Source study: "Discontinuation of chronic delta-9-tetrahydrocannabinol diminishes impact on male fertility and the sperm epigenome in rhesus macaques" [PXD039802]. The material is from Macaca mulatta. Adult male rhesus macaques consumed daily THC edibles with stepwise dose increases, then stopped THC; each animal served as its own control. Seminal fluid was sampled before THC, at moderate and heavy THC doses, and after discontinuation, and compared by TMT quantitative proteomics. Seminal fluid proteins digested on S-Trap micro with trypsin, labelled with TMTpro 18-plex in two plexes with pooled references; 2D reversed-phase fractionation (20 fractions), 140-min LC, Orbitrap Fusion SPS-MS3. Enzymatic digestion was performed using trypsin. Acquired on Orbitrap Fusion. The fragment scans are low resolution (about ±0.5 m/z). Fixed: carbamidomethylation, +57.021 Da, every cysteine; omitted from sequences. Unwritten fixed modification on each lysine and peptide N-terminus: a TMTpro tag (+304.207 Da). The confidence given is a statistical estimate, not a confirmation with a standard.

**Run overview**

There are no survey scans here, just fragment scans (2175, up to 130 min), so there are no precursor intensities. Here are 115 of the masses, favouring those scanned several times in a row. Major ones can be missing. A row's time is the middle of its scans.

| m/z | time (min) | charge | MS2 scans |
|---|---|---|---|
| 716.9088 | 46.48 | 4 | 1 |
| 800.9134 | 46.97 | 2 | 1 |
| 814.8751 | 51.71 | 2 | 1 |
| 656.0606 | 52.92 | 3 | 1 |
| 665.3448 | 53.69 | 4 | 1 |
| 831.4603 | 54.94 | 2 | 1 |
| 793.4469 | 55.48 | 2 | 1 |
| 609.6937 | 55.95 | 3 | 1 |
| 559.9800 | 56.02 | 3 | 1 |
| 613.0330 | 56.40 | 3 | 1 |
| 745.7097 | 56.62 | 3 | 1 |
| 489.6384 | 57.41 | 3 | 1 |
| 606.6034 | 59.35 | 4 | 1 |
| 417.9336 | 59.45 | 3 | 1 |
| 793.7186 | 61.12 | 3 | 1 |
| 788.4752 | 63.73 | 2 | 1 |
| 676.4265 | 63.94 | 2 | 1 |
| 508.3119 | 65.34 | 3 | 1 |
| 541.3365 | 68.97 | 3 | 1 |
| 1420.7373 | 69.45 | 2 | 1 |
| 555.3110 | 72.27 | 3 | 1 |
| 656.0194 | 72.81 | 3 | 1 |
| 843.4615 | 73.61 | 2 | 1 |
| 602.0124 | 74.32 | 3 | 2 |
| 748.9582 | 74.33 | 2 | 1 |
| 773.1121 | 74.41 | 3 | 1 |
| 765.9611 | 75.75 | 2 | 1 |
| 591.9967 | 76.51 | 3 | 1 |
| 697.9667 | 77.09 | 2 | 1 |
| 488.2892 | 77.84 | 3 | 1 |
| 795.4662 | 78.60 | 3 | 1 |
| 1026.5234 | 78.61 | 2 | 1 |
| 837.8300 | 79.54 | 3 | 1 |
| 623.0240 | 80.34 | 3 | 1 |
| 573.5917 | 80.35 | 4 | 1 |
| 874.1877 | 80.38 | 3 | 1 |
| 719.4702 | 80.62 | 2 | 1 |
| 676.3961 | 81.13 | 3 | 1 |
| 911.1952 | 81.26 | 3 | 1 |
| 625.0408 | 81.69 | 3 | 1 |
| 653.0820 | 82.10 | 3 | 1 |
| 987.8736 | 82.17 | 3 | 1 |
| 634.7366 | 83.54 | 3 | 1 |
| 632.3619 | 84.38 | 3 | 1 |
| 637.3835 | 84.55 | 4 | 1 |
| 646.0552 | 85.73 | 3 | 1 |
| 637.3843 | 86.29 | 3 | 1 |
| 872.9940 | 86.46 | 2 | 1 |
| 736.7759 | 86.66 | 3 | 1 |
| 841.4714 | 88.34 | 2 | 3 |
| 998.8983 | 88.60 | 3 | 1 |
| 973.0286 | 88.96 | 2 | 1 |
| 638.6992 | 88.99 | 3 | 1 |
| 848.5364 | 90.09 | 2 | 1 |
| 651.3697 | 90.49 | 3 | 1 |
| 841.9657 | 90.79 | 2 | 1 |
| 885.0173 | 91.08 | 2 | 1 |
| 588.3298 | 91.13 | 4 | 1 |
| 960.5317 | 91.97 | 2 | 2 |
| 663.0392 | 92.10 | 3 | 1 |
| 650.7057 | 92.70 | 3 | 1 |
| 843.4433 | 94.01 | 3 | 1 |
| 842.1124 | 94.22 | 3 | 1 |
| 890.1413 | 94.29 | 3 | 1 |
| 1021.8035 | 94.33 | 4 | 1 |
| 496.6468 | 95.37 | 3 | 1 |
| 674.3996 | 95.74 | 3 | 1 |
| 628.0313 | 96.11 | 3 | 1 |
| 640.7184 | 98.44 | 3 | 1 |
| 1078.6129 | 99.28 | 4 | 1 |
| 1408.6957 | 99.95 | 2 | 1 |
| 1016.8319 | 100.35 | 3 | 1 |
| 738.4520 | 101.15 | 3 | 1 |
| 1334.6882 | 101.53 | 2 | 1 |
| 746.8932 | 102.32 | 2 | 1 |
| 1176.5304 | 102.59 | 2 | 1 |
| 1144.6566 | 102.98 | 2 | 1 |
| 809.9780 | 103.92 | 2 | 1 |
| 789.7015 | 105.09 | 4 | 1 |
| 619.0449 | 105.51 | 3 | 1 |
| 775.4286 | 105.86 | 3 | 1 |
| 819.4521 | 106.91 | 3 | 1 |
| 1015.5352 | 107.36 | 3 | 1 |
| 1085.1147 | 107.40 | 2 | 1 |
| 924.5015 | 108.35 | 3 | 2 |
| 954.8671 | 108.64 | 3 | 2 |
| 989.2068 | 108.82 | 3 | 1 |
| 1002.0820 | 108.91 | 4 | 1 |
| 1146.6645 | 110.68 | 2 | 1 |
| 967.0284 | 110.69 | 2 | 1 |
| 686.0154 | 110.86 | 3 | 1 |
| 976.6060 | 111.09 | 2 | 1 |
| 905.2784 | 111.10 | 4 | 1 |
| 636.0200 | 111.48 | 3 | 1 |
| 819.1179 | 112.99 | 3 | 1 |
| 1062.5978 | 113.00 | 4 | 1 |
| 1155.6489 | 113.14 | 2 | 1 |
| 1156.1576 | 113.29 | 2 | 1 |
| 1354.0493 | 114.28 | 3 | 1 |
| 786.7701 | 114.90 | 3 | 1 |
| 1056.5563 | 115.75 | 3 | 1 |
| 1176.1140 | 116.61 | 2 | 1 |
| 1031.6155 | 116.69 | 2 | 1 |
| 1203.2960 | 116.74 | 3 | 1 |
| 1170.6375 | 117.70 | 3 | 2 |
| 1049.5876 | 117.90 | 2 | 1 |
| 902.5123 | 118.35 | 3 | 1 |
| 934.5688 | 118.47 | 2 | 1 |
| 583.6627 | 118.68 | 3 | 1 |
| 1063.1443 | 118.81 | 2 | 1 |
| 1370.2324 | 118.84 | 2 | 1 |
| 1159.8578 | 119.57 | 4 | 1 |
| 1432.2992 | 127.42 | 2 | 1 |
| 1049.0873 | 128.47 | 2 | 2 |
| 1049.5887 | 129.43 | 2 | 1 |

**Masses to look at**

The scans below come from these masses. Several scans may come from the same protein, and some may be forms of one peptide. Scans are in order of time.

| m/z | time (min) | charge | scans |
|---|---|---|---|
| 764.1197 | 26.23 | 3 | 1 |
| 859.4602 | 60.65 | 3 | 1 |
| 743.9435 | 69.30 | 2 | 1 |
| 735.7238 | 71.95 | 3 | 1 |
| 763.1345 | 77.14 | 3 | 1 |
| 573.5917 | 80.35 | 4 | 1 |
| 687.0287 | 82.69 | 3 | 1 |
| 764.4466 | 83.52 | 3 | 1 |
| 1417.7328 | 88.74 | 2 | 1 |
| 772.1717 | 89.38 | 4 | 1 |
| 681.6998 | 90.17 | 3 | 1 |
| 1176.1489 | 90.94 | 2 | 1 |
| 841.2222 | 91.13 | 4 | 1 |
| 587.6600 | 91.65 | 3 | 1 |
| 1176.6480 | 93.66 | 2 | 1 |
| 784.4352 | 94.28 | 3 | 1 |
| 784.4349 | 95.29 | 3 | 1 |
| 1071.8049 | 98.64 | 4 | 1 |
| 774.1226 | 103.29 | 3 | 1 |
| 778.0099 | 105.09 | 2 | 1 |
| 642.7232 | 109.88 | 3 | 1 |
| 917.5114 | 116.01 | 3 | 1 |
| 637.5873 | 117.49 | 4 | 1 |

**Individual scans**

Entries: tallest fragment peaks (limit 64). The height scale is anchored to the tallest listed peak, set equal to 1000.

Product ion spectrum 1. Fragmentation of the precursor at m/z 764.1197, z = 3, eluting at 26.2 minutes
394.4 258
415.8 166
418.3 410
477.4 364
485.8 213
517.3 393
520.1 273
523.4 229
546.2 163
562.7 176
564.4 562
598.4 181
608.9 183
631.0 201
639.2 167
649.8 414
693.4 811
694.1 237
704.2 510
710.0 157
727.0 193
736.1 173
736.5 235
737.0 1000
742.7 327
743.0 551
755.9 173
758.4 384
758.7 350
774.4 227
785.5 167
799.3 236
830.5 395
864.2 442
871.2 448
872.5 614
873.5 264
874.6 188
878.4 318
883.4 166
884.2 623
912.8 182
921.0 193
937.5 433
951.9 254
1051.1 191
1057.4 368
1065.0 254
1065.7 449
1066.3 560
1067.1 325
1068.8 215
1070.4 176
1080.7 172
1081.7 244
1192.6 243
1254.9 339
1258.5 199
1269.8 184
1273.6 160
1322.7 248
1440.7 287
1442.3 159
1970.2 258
First choice: LVLNQPLQSYHELK 0.99
Protein: Protein-glutamine gamma-glutamyltransferase 4 (TGM4, A0A5F8AHV0)
Marked peaks:
- 693.4: y3
- 872.5: b5
- 564.4: y2
- 864.2: b12^2+
- 937.5: y13^2+
- 649.8: b9^2+
- 418.3: b1
- 830.5: y4
- 517.3: b2
- 758.4: parent-H2O^3+
- 873.5: b5 isotope
- 1192.6: b8-H2O
- 799.3: b11^2+
- 921.0: b13^2+
- 1080.7: y6
- 415.8: y4^2+
- 710.0: y9^2+

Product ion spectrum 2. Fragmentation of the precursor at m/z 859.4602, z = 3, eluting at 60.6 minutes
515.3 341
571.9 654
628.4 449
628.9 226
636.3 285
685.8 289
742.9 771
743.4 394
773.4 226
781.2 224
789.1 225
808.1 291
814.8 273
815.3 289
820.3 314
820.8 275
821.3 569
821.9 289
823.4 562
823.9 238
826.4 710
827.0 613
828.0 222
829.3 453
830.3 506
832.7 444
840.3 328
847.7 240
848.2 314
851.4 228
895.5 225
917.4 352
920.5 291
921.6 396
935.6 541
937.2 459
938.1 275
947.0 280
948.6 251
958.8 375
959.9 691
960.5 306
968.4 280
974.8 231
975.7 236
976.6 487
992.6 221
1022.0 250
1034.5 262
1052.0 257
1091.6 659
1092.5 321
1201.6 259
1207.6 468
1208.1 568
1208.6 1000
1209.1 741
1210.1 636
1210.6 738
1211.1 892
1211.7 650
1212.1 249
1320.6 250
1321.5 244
First choice: KEYILNDTGCHYVGAAR as its M+1 isotope 0.90
Protein: Protein-glutamine gamma-glutamyltransferase 4 (TGM4, A0A5F8AHV0)
Marked peaks:
- 1091.6: y10
- 571.9: b4^2+
- 628.4: b5^2+
- 1092.5: y10 isotope
- 821.9: b9^2+
- 636.3: y6
- 1052.0: b12^2+
- 1320.6: y12
- 1321.5: y12 isotope
- 773.4: y7

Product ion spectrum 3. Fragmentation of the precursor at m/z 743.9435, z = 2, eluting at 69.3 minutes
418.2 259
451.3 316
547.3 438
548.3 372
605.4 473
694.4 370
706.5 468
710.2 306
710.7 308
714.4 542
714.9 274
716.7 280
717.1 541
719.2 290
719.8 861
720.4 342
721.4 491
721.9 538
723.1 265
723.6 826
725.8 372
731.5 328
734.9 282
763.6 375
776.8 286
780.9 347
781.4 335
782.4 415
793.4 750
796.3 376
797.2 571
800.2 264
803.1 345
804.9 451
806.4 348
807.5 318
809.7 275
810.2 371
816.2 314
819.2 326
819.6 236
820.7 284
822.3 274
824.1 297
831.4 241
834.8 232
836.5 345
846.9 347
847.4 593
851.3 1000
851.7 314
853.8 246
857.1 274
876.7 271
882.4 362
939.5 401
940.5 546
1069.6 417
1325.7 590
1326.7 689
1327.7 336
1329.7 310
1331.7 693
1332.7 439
First choice: LEFSTGPK 0.99
Protein: Protein-glutamine gamma-glutamyltransferase 4 (TGM4, A0A5F8AHV0)
Marked peaks:
- 793.4: y5
- 940.5: y6
- 605.4: y3
- 706.5: y4
- 547.3: b2
- 1069.6: y7
- 939.5: b6
- 694.4: b3
- 882.4: b5
- 781.4: b4
- 451.3: y1
- 734.9: parent-H2O^2+
- 418.2: b1

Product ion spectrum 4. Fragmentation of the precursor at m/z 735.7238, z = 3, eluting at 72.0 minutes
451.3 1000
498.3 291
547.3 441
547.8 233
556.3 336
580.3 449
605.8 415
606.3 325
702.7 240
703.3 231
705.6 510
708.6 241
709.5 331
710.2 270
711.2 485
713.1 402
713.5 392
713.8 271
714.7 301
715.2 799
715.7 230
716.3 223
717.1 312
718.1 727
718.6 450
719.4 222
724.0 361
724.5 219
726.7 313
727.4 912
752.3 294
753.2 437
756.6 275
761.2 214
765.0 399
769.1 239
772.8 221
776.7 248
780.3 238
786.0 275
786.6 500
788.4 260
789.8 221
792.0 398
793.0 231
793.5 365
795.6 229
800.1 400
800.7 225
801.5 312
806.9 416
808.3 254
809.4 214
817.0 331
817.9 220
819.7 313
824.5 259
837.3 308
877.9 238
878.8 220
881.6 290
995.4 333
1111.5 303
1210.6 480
First choice: NLTVDTYVNEN[Deamidated]GEK 0.95
Protein: Protein-glutamine gamma-glutamyltransferase 4 (TGM4, A0A5F8AHV0)
Marked peaks:
- 451.3: y1
- 727.4: b10^2+
- 1210.6: b8
- 580.3: y2
- 605.8: b8^2+
- 556.3: b7^2+
- 995.4: y6
- 837.3: y12^2+
- 1111.5: b7
- 752.3: y4
- 498.3: y6^2+
- 881.6: y5
- 877.9: b13^2+

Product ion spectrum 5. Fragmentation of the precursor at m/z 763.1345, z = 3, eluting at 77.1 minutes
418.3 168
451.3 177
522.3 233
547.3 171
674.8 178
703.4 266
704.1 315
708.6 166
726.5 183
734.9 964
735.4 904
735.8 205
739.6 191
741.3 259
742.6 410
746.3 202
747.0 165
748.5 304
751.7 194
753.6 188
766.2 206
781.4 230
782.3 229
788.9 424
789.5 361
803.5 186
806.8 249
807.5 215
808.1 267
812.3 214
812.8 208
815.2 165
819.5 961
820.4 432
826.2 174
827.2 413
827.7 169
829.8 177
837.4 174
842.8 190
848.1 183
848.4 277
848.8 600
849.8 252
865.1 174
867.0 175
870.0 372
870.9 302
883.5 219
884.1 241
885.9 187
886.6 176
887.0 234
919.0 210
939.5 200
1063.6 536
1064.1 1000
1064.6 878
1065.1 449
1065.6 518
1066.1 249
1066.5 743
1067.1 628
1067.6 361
Compared with scan 3, this peptide measures about 800.51 Da heavier. The peaks in common include scan 3's b1, b2, b4, b6 and y1.
First choice: LEFSTGPKPSIAK 0.99
Protein: Protein-glutamine gamma-glutamyltransferase 4 (TGM4, A0A5F8AHV0)
Marked peaks:
- 734.9: b8^2+
- 819.5: y5
- 820.4: y5 isotope
- 827.2: b10^2+
- 703.4: y8^2+
- 522.3: y2
- 781.4: b4
- 883.5: b11^2+
- 919.0: b12^2+
- 939.5: b6
- 451.3: y1
- 547.3: b2
- 418.3: b1

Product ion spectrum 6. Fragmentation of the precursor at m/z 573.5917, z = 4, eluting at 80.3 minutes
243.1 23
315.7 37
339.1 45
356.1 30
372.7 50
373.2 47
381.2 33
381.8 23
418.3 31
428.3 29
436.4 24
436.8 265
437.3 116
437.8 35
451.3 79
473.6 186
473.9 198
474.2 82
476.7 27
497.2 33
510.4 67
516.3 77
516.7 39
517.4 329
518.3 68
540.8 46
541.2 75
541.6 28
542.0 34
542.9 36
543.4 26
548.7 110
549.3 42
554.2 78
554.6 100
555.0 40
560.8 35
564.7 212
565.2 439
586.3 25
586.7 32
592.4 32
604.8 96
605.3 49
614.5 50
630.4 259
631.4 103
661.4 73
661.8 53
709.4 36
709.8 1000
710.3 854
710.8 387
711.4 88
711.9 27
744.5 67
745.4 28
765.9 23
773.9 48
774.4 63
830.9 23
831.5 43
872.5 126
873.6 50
First choice: LVLNQPLQSYHELK as its M+1 isotope 0.98
Protein: Protein-glutamine gamma-glutamyltransferase 4 (TGM4, A0A5F8AHV0)
Marked peaks:
- 709.8: y9^2+
- 517.4: b2
- 436.8: b5^2+
- 630.4: b3
- 473.9: y9^3+
- 872.5: b5
- 631.4: b3 isotope
- 554.6: y11^3+
- 604.8: y7^2+
- 451.3: y1
- 661.4: y8^2+
- 518.3: b2 isotope
- 744.5: b4
- 873.6: b5 isotope
- 773.9: y10^2+
- 418.3: b1
- 745.4: b4 isotope
- 830.9: y11^2+

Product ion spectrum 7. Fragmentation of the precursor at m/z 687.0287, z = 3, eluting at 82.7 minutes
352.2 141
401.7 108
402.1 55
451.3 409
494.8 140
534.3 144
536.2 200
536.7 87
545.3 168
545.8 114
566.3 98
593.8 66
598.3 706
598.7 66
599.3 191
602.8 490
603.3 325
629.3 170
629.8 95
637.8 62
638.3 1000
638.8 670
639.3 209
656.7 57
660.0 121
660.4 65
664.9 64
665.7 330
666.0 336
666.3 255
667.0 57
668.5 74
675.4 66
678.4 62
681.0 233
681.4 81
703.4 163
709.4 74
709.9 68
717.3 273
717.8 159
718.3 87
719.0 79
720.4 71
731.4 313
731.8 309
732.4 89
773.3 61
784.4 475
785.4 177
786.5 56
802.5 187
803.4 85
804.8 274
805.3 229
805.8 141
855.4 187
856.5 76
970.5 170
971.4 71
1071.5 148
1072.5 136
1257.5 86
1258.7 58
First choice: NFHVWTDAWM[Oxidation]K 0.99
Protein: Protein-glutamine gamma-glutamyltransferase 4 (TGM4, A0A5F8AHV0)
Marked peaks:
- 638.3: b8^2+
- 598.3: y2
- 602.8: b7^2+
- 784.4: y3
- 451.3: y1
- 731.4: b9^2+
- 804.8: b10^2+
- 681.0: parent-H2O^3+
- 536.2: y6^2+ or b6-H2O^2+
- 802.5: b4
- 855.4: y4
- 970.5: y5
- 629.3: y7^2+ or b8-H2O^2+
- 545.3: b6^2+
- 703.4: b3
- 1071.5: y6
- 352.2: b3^2+
- 494.8: b5^2+
- 401.7: b4^2+
- 566.3: b2
- 1257.5: y7
- 803.4: b4 isotope
- 856.5: y4 isotope
- 593.8: b7-H2O^2+
- 675.4: a3
- 1258.7: y7 isotope

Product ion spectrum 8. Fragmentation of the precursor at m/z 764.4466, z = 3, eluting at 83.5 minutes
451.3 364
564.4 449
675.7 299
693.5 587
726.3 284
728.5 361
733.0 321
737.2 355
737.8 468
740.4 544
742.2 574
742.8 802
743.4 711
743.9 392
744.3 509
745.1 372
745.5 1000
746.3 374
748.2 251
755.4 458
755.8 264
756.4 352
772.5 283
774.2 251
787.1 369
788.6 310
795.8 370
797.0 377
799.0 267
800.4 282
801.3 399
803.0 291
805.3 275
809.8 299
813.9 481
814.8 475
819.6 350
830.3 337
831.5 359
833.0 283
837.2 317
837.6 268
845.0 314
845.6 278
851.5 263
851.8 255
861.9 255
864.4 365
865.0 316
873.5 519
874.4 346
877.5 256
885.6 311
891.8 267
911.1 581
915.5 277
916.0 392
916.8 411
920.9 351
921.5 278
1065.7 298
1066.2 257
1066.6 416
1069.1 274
Compared with scan 1, the neutral mass is about 0.98 Da heavier. Shared peaks include that scan's b12^2+, b13^2+, y2, y3 and y4.
First choice: LVLN[Deamidated]QPLQSYHELK 0.75; else LVLNQ[Deamidated]PLQSYHELK 0.20
Same sequence; the site is what is uncertain.
Protein: Protein-glutamine gamma-glutamyltransferase 4 (TGM4, A0A5F8AHV0)
Marked peaks, assuming the first:
- 745.5: b4
- 693.5: y3
- 873.5: b5
- 564.4: y2
- 746.3: b4 isotope
- 864.4: b12^2+
- 451.3: y1
- 831.5: y11^2+
- 920.9: b13^2+
- 874.4: b5 isotope
- 830.3: y4
- 800.4: b11^2+
- 845.6: a5
- 774.2: y10^2+

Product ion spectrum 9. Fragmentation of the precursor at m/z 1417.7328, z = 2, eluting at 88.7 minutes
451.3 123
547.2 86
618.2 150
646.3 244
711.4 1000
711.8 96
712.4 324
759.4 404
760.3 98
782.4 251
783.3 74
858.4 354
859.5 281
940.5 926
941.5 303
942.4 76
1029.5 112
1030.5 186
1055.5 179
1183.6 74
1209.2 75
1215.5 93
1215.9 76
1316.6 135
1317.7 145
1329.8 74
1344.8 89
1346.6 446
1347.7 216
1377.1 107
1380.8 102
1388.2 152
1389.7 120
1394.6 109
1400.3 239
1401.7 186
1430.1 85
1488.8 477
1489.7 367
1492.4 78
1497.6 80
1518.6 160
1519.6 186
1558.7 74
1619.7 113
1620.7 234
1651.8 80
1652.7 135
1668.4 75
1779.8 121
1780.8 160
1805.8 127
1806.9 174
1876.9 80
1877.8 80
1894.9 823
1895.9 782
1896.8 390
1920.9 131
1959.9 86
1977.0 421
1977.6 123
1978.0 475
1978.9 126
First choice: GQGVLVGNWTGDYQDGTAPYK 0.99
Protein: Protein-glutamine gamma-glutamyltransferase 4 (TGM4, A0A5F8AHV0)
Marked peaks:
- 711.4: y3
- 940.5: y6
- 1894.9: b15
- 1895.9: b15 isotope
- 1488.8: b12
- 1346.6: y9
- 1977.0: y15
- 759.4: b5
- 1489.7: b12 isotope
- 858.4: b6
- 941.5: y6 isotope
- 782.4: y4
- 646.3: b4
- 1347.7: y9 isotope
- 1519.6: y11 isotope
- 1055.5: y7
- 1806.9: y13 isotope
- 1780.8: b14 isotope
- 1518.6: y11
- 1316.6: b10
- 1805.8: y13
- 451.3: y1
- 1779.8: b14
- 1619.7: y12
- 1029.5: b8
- 760.3: b5 isotope
- 1215.5: b9
- 547.2: b3
- 1959.9: y15-NH3
- 1876.9: b15-H2O
- 1651.8: b13
- 1183.6: y8
- 783.3: y4 isotope
- 1329.8: y9-NH3

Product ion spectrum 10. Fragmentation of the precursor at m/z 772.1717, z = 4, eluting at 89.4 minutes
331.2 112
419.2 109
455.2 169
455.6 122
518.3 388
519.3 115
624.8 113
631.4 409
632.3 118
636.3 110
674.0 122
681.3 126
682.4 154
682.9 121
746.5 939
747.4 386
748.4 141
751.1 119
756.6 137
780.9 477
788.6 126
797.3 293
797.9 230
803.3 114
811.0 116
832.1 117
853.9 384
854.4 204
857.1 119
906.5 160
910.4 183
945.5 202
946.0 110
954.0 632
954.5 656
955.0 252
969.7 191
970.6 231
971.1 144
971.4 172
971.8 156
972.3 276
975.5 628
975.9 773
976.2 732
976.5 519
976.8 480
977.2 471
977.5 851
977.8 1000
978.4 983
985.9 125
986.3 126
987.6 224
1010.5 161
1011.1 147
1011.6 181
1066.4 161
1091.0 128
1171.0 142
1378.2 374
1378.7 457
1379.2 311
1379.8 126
First choice: NVLDCCISLLTESSLKPTDRR 0.99
Protein: Protein-glutamine gamma-glutamyltransferase 4 (TGM4, A0A5F8AHV0)
Marked peaks:
- 746.5: b4
- 954.5: y14^2+
- 780.9: y17^3+
- 1378.7: b19^2+
- 631.4: b3
- 518.3: b2
- 747.4: b4 isotope
- 853.9: y12^2+
- 797.3: b11^2+ or y11^2+
- 910.4: y13^2+
- 1010.5: y15^2+
- 1066.4: b6
- 906.5: b5
- 682.4: y9^2+
- 1171.0: y17^2+
- 1091.0: y16^2+
- 788.6: b11-H2O^2+ or y11-H2O^2+
- 857.1: y19^3+
- 632.3: b3 isotope
- 519.3: b2 isotope
- 331.2: y2
- 419.2: b1

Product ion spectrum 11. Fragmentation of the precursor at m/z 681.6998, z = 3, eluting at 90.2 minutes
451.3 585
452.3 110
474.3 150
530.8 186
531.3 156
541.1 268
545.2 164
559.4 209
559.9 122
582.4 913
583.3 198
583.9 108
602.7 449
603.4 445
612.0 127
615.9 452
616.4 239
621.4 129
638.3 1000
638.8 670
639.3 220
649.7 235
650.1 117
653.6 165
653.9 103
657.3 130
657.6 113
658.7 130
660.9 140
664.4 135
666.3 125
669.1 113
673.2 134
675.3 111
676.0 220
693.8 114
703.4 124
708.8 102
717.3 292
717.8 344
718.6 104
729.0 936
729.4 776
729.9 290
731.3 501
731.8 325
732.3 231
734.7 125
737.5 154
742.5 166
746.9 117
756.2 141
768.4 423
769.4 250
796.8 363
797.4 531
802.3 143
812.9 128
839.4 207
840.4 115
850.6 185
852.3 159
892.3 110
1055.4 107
Relative to scan 7, this peptide measures about 15.99 Da lighter. The peaks in common include that scan's b3, b6^2+, b7^2+, b8^2+, b9^2+ and y1. Moved by the same mass, divided by the ion's charge: that scan's b10^2+ to 796.8, y2 to 582.4, y3 to 768.4, y4 to 839.4, y6 to 1055.4.
First choice: NFHVWTDAWMK 0.99
Protein: Protein-glutamine gamma-glutamyltransferase 4 (TGM4, A0A5F8AHV0)
Marked peaks:
- 638.3: b8^2+
- 582.4: y2
- 451.3: y1
- 731.3: b9^2+
- 602.7: b7^2+
- 768.4: y3
- 796.8: b10^2+
- 769.4: y3 isotope
- 676.0: parent-H2O^3+
- 839.4: y4
- 583.3: y2 isotope
- 545.2: b6^2+
- 621.4: y7^2+
- 812.9: y10^2+
- 703.4: b3
- 840.4: y4 isotope
- 675.3: a3
- 452.3: y1 isotope
- 1055.4: y6

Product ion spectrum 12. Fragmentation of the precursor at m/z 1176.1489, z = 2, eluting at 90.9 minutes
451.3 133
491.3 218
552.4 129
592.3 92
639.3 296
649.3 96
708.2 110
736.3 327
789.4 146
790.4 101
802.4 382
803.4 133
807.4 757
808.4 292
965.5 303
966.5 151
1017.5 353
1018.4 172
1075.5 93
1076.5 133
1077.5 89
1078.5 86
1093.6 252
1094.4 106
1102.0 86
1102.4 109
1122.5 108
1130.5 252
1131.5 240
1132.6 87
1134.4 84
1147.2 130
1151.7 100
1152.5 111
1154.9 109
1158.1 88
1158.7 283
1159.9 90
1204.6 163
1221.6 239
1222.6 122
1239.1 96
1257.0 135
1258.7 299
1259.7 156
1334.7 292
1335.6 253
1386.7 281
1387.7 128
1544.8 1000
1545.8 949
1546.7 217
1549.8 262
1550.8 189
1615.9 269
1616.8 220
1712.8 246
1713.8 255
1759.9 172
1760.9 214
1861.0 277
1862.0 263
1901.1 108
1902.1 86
First choice: WTGSAPILQQYYSTK 0.99
Protein: Protein-glutamine gamma-glutamyltransferase 4 (TGM4, A0A5F8AHV0)
Marked peaks:
- 1544.8: y10
- 1545.8: y10 isotope
- 807.4: b5
- 802.4: y4
- 1017.5: b7
- 736.3: b4
- 965.5: y5
- 1258.7: b9
- 639.3: y3
- 1334.7: y8
- 1386.7: b10
- 1861.0: y14
- 1615.9: y11
- 1862.0: y14 isotope
- 1549.8: b11
- 1713.8: b12 isotope
- 1335.6: y8 isotope
- 1130.5: b8
- 1093.6: y6
- 1712.8: b12
- 1221.6: y7
- 1616.8: y11 isotope
- 491.3: b1
- 1760.9: y13 isotope
- 1550.8: b11 isotope
- 1759.9: y13
- 1018.4: b7 isotope
- 1204.6: y7-NH3
- 1259.7: b9 isotope
- 966.5: y5 isotope
- 789.4: b5-H2O
- 803.4: y4 isotope
- 1076.5: y6-NH3
- 451.3: y1
- 552.4: y2
- 1387.7: b10 isotope
- 1222.6: y7 isotope
- 1094.4: y6 isotope
- 649.3: b3
- 1075.5: y6-H2O
- 592.3: b2
- 1077.5: y6-NH3 isotope

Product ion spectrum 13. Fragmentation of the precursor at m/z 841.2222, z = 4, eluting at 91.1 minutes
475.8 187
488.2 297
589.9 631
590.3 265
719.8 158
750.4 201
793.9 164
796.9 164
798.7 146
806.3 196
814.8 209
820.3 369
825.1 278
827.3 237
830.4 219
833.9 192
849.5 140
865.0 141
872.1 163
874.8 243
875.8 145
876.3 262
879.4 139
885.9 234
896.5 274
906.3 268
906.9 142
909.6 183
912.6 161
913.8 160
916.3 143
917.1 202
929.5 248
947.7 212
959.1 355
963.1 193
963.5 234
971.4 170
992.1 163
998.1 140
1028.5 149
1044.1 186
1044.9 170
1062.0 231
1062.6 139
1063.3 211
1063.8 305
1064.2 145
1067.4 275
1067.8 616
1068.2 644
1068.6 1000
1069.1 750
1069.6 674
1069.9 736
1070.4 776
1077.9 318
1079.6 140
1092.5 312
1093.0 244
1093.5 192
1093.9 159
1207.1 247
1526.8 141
First choice: KNVLDCCISLLTESSLKPTDR 0.99
Protein: Protein-glutamine gamma-glutamyltransferase 4 (TGM4, A0A5F8AHV0)
Marked peaks:
- 1069.1: b13-H2O^2+
- 589.9: b5^2+
- 959.1: b17^3+
- 1077.9: b13^2+
- 1092.5: y16^2+
- 1063.8: b4
- 488.2: y4
- 876.3: y13^2+
- 1207.1: y18^2+
- 963.5: b11^2+
- 475.8: b3^2+
- 719.8: y10^2+
- 906.9: b10^2+

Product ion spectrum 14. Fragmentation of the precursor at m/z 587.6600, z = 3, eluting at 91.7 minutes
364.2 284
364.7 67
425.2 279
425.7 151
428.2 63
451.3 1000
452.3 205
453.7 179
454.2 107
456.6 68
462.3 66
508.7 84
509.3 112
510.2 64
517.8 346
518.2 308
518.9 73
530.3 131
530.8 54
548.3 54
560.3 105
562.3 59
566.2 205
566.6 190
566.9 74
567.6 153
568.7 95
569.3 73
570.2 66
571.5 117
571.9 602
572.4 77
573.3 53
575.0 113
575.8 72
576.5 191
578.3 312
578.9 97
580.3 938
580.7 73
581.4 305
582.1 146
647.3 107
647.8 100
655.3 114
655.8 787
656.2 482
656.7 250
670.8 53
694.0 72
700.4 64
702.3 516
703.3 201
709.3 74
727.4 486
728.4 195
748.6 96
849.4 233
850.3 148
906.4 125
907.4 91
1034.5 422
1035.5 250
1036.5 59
First choice: PWNFGQFEK 0.99
Protein: Protein-glutamine gamma-glutamyltransferase 4 (TGM4, A0A5F8AHV0)
Marked peaks:
- 451.3: y1
- 580.3: y2
- 655.8: b8^2+
- 702.3: b3
- 727.4: y3
- 1034.5: b6
- 517.8: b6^2+
- 364.2: y3^2+
- 425.2: b4^2+
- 1035.5: b6 isotope
- 849.4: b4
- 452.3: y1 isotope
- 703.3: b3 isotope
- 728.4: y3 isotope
- 453.7: b5^2+
- 850.3: b4 isotope
- 530.3: y6^2+
- 906.4: b5
- 560.3: a2
- 907.4: b5 isotope
- 508.7: b6-H2O^2+
- 709.3: y3-H2O
- 456.6: y5^2+
- 428.2: y4^2+
- 562.3: y2-H2O

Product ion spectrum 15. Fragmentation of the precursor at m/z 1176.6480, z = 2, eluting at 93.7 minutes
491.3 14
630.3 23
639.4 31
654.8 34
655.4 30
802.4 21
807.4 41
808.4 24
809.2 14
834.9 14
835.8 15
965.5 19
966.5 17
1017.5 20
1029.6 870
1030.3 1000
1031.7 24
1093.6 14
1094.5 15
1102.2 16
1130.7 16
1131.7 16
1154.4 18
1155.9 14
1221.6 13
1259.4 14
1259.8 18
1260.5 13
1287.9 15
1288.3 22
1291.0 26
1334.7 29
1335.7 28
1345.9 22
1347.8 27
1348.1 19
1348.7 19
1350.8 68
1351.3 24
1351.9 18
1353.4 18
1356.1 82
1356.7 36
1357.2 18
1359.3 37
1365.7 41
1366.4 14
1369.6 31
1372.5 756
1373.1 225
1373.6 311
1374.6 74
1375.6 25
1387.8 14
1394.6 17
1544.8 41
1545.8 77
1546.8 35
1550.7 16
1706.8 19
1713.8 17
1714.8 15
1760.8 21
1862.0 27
Against scan 12, the neutral mass is about 1.00 Da heavier. Recurring here: scan 12's b5, b7, b8, y3, y4, y5 and y6.
First choice: WTGSAPILQ[Deamidated]QYYSTK 0.60; else other 0.40
Protein: Protein-glutamine gamma-glutamyltransferase 4 (TGM4, A0A5F8AHV0), if the peptide is right
Marked peaks:
- 1545.8: y10
- 807.4: b5
- 1546.8: y10 isotope
- 639.4: y3
- 1862.0: y14
- 808.4: b5 isotope
- 1760.8: y13
- 802.4: y4
- 1017.5: b7
- 965.5: y5
- 1130.7: b8
- 1387.8: b10
- 1093.6: y6

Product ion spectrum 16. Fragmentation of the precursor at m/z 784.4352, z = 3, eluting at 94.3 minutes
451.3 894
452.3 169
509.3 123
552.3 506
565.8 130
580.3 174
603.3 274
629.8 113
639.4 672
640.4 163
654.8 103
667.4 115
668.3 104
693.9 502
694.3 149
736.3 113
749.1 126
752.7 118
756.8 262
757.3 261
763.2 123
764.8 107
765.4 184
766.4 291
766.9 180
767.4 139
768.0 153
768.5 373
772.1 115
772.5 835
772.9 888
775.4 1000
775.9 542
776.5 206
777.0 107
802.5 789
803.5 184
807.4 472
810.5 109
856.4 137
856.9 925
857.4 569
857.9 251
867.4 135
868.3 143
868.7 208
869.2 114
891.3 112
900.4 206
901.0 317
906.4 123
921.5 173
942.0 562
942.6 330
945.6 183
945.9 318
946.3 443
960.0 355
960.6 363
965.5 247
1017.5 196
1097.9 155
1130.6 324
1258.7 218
Same neutral mass as scan 12, in a different charge state, but 3 min later. Shared peaks include scan 12's b7, b8, b9, y1, y2, y3, y4 and y5.
First choice: WTGSAPILQQYYSTK 0.99
Protein: Protein-glutamine gamma-glutamyltransferase 4 (TGM4, A0A5F8AHV0)
Marked peaks:
- 775.4: b11^2+
- 856.9: b12^2+
- 451.3: y1
- 772.9: y10^2+
- 802.5: y4
- 639.4: y3
- 942.0: b14-H2O^2+
- 552.3: y2
- 693.9: b10^2+
- 807.4: b5
- 1130.6: b8
- 766.4: b11-H2O^2+
- 965.5: y5
- 1258.7: b9
- 900.4: b13^2+
- 1017.5: b7
- 803.5: y4 isotope
- 452.3: y1 isotope
- 640.4: y3 isotope
- 565.8: b8^2+
- 509.3: b7^2+
- 629.8: b9^2+
- 736.3: b4

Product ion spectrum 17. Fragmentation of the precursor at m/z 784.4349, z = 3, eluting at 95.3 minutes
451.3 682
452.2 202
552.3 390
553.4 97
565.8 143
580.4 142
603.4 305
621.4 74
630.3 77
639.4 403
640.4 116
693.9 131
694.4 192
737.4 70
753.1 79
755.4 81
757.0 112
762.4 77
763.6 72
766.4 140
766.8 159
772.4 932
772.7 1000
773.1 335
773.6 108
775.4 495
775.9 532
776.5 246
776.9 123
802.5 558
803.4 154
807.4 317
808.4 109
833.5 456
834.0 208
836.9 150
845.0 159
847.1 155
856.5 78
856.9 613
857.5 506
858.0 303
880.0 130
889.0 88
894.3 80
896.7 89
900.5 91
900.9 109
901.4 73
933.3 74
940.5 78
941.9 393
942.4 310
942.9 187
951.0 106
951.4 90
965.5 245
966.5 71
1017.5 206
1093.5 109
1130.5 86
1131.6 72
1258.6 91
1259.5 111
The same neutral mass as scan 12, in a different charge state, but 4 min later. Shared peaks include that scan's b8, b9, y1, y2, y3, y4, y5 and y6.
First choice: WTGSAPILQQYYSTK 0.99
Protein: Protein-glutamine gamma-glutamyltransferase 4 (TGM4, A0A5F8AHV0)
Marked peaks:
- 772.7: y10^2+
- 451.3: y1
- 856.9: b12^2+
- 802.5: y4
- 775.9: b11^2+
- 639.4: y3
- 941.9: b14-H2O^2+
- 552.3: y2
- 807.4: b5
- 965.5: y5
- 1017.5: b7
- 452.2: y1 isotope
- 803.4: y4 isotope
- 565.8: b8^2+
- 766.4: b11-H2O^2+
- 693.9: b10^2+
- 640.4: y3 isotope
- 900.9: b13^2+
- 1093.5: y6
- 951.0: b14^2+
- 553.4: y2 isotope
- 1258.6: b9
- 1130.5: b8
- 630.3: b9^2+
- 1131.6: b8 isotope
- 966.5: y5 isotope

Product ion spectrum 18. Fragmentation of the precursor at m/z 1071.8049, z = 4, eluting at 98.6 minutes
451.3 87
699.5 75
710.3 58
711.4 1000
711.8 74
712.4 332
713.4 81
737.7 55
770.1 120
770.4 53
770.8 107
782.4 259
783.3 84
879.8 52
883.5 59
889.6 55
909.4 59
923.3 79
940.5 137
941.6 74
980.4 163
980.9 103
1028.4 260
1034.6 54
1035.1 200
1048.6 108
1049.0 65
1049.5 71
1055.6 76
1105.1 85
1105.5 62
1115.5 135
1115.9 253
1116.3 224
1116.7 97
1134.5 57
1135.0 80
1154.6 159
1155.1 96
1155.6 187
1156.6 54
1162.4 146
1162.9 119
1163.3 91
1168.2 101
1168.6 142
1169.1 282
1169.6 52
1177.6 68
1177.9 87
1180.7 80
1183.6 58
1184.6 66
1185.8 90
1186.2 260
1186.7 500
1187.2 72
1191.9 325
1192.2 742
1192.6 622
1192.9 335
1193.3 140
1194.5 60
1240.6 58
Against scan 9, this peptide measures about 1449.74 Da heavier. Shared peaks include scan 9's y1, y3, y4, y6, y7 and y8.
First choice: AMSAMIHFEKGQGVLVGNWTGDYQDGTAPYK 0.99
Protein: Protein-glutamine gamma-glutamyltransferase 4 (TGM4, A0A5F8AHV0)
Marked peaks:
- 711.4: y3
- 1192.2: b28^3+
- 782.4: y4
- 1154.6: b16^2+
- 1168.6: b27^3+
- 940.5: y6
- 1048.6: b14^2+
- 451.3: y1
- 1105.1: b15^2+
- 783.3: y4 isotope
- 1055.6: y7
- 941.6: y6 isotope
- 909.4: b6
- 883.5: y5
- 1183.6: y8

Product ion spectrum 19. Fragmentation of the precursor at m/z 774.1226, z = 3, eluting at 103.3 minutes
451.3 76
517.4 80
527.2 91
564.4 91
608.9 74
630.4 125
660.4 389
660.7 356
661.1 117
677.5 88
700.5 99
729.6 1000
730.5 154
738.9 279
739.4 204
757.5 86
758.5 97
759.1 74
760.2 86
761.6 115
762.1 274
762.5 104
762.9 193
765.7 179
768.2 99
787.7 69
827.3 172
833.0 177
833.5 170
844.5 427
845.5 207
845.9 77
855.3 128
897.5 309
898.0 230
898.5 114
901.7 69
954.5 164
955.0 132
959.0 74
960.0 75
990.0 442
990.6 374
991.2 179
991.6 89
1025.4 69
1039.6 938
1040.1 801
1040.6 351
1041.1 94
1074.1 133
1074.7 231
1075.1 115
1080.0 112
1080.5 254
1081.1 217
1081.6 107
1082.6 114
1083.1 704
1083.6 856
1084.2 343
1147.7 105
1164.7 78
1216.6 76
First choice: VLLVDFLKQENAVSH 0.99
Protein: Protein-glutamine gamma-glutamyltransferase 4 (TGM4, A0A5F8AHV0)
Marked peaks:
- 729.6: b4
- 1039.6: b13^2+
- 1083.6: b14^2+
- 990.0: b12^2+
- 844.5: b5
- 897.5: b10^2+
- 738.9: y10^2+
- 845.5: b5 isotope
- 833.0: b9^2+
- 954.5: b11^2+
- 730.5: b4 isotope
- 1074.1: b14-H2O^2+
- 630.4: b3
- 768.2: parent-H2O^3+
- 527.2: y5
- 760.2: b8-H2O^2+
- 517.4: b2
- 845.9: y12^2+
- 1216.6: y8
- 959.0: y14^2+
- 608.9: y8^2+

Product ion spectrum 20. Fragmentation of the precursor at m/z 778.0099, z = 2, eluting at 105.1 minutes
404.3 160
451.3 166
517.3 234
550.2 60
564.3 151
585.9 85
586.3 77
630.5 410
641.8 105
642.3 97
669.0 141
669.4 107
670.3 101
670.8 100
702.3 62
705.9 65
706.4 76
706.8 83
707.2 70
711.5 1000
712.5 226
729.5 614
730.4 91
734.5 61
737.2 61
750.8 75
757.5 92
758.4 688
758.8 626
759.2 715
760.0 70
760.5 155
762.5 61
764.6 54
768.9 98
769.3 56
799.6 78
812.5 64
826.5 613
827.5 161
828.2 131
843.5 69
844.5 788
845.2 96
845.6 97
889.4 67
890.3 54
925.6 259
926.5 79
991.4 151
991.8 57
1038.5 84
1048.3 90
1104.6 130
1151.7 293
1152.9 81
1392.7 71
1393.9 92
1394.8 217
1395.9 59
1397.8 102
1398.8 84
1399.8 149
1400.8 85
Against scan 19, this peptide measures about 765.34 Da lighter. The peaks in common include scan 19's b2, b3, b4 and b5. Shifted by that mass: scan 19's y8 to 451.3 (y1 here).
First choice: VLLVDFLK 0.99
Protein: Protein-glutamine gamma-glutamyltransferase 4 (TGM4, A0A5F8AHV0)
Marked peaks:
- 711.5: y3
- 844.5: b5
- 729.5: b4
- 826.5: y4
- 630.5: b3
- 1151.7: y7
- 925.6: y5
- 517.3: b2
- 712.5: y3 isotope
- 451.3: y1
- 827.5: y4 isotope
- 404.3: b1
- 991.4: b6
- 564.3: y2
- 1104.6: b7
- 768.9: parent-H2O^2+
- 730.4: b4 isotope
- 1038.5: y6
- 926.5: y5 isotope

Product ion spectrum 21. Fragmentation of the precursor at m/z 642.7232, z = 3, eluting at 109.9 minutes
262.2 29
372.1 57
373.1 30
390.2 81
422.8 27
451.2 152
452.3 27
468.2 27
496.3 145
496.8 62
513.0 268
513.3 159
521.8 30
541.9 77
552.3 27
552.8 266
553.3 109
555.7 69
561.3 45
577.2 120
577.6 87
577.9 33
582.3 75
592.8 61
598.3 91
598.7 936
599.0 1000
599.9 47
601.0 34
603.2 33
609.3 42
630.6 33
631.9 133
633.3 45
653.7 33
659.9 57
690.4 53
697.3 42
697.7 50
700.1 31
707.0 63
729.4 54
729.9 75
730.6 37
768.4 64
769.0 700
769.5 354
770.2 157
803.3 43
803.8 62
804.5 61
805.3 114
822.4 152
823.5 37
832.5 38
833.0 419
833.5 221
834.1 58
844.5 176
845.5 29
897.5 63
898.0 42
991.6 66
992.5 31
Relative to scan 20, this peptide measures about 371.14 Da heavier. The peaks in common include that scan's b4, b5 and b6. Shifted by that mass: scan 20's y1 to 822.4 (y4 here).
First choice: VLLVDFLKQEN 0.99
Protein: Protein-glutamine gamma-glutamyltransferase 4 (TGM4, A0A5F8AHV0)
Marked peaks:
- 599.0: y7^2+
- 769.0: b8^2+
- 833.0: b9^2+
- 552.8: b7^2+
- 844.5: b5
- 822.4: y4
- 496.3: b6^2+
- 805.3: y4-NH3
- 390.2: y3
- 541.9: y6^2+
- 991.6: b6
- 897.5: b10^2+
- 372.1: y3-H2O
- 729.4: b4
- 823.5: y4 isotope
- 992.5: b6 isotope
- 845.5: b5 isotope
- 262.2: y2
- 468.2: y5^2+

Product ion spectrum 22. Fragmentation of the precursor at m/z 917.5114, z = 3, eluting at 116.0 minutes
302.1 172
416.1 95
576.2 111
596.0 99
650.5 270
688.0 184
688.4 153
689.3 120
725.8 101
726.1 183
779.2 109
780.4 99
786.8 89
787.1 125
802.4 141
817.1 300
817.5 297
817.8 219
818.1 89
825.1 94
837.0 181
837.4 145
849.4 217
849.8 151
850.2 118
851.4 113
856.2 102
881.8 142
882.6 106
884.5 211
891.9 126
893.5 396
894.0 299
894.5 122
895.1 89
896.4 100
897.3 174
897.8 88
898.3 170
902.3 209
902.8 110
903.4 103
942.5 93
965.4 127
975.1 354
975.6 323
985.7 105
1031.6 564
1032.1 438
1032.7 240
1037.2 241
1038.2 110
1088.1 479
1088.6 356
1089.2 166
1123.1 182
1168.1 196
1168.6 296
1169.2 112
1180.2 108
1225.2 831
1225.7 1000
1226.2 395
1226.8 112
First choice: HILKSEENILYLLCNPW 0.99
Protein: Protein-glutamine gamma-glutamyltransferase 4 (TGM4, A0A5F8AHV0)
Marked peaks:
- 1225.2: b15^2+
- 1031.6: b12^2+
- 1088.1: b13^2+
- 893.5: b10^2+
- 975.1: b11^2+
- 650.5: b3-H2O or b11^3+
- 1168.1: b14^2+
- 837.0: b9^2+
- 302.1: y2
- 802.4: y6
- 965.4: y7
- 576.2: y4
- 416.1: y3

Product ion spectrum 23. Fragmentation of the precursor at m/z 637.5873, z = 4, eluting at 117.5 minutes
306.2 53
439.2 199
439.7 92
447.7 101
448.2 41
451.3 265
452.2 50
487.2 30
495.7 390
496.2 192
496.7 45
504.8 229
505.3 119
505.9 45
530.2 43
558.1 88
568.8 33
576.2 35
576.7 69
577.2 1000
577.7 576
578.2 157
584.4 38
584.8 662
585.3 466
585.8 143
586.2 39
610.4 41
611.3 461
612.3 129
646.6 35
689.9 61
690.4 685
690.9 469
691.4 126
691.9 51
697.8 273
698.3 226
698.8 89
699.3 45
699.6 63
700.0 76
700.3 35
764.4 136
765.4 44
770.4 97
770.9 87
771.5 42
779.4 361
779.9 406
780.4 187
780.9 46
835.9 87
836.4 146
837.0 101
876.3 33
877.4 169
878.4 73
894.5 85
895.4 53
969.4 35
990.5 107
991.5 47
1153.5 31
First choice: SEENILYLLCNPWCK 0.99
Protein: Protein-glutamine gamma-glutamyltransferase 4 (TGM4, A0A5F8AHV0)
Marked peaks:
- 577.2: b7^2+
- 690.4: b9^2+
- 584.8: y6^2+
- 611.3: y2
- 779.9: y9^2+
- 697.8: y8^2+
- 451.3: y1
- 504.8: y5^2+
- 877.4: b5
- 836.4: y10^2+
- 764.4: b4
- 612.3: y2 isotope
- 990.5: b6
- 447.7: y4^2+
- 770.4: b10^2+
- 894.5: y4
- 878.4: b5 isotope
- 306.2: y2^2+
- 895.4: y4 isotope
- 452.2: y1 isotope
- 765.4: b4 isotope
- 1153.5: b7

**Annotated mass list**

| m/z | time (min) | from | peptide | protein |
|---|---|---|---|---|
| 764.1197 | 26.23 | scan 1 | LVLNQPLQSYHELK | TGM4 |
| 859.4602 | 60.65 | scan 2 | KEYILNDTGCHYVGAAR as its M+1 isotope | TGM4 |
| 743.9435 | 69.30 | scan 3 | LEFSTGPK | TGM4 |
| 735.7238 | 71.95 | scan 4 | NLTVDTYVNEN[Deamidated]GEK | TGM4 |
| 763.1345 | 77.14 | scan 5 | LEFSTGPKPSIAK | TGM4 |
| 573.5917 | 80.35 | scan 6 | LVLNQPLQSYHELK as its M+1 isotope | TGM4 |
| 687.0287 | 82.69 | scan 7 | NFHVWTDAWM[Oxidation]K | TGM4 |
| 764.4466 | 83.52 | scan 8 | LVLN[Deamidated]QPLQSYHELK (site uncertain) | TGM4 |
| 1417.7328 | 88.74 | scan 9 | GQGVLVGNWTGDYQDGTAPYK | TGM4 |
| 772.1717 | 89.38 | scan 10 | NVLDCCISLLTESSLKPTDRR | TGM4 |
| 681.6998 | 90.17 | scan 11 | NFHVWTDAWMK | TGM4 |
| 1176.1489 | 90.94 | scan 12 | WTGSAPILQQYYSTK | TGM4 |
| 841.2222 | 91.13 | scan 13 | KNVLDCCISLLTESSLKPTDR | TGM4 |
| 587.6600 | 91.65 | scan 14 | PWNFGQFEK | TGM4 |
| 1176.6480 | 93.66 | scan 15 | WTGSAPILQ[Deamidated]QYYSTK (uncertain) | TGM4, if the peptide is right |
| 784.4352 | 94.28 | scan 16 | WTGSAPILQQYYSTK | TGM4 |
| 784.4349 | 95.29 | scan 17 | WTGSAPILQQYYSTK | TGM4 |
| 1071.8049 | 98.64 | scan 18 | AMSAMIHFEKGQGVLVGNWTGDYQDGTAPYK | TGM4 |
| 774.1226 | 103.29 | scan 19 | VLLVDFLKQENAVSH | TGM4 |
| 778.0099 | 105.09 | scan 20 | VLLVDFLK | TGM4 |
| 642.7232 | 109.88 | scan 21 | VLLVDFLKQEN | TGM4 |
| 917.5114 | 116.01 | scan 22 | HILKSEENILYLLCNPW | TGM4 |
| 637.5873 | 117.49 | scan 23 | SEENILYLLCNPWCK | TGM4 |

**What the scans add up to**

- Scans 1, 2, 3, 4, 5, 6, 7, 8, 9, 10, 11, 12, 13, 14, 16, 17, 18, 19, 20, 21, 22 and 23: 17 peptides of Protein-glutamine gamma-glutamyltransferase 4 (TGM4, A0A5F8AHV0). These scans cover residues 10-24, 46-72, 125-143, 156-172, 178-207, 215-260, 301-314 and 325-335 of its 684 residues. Scan 15 may belong here too.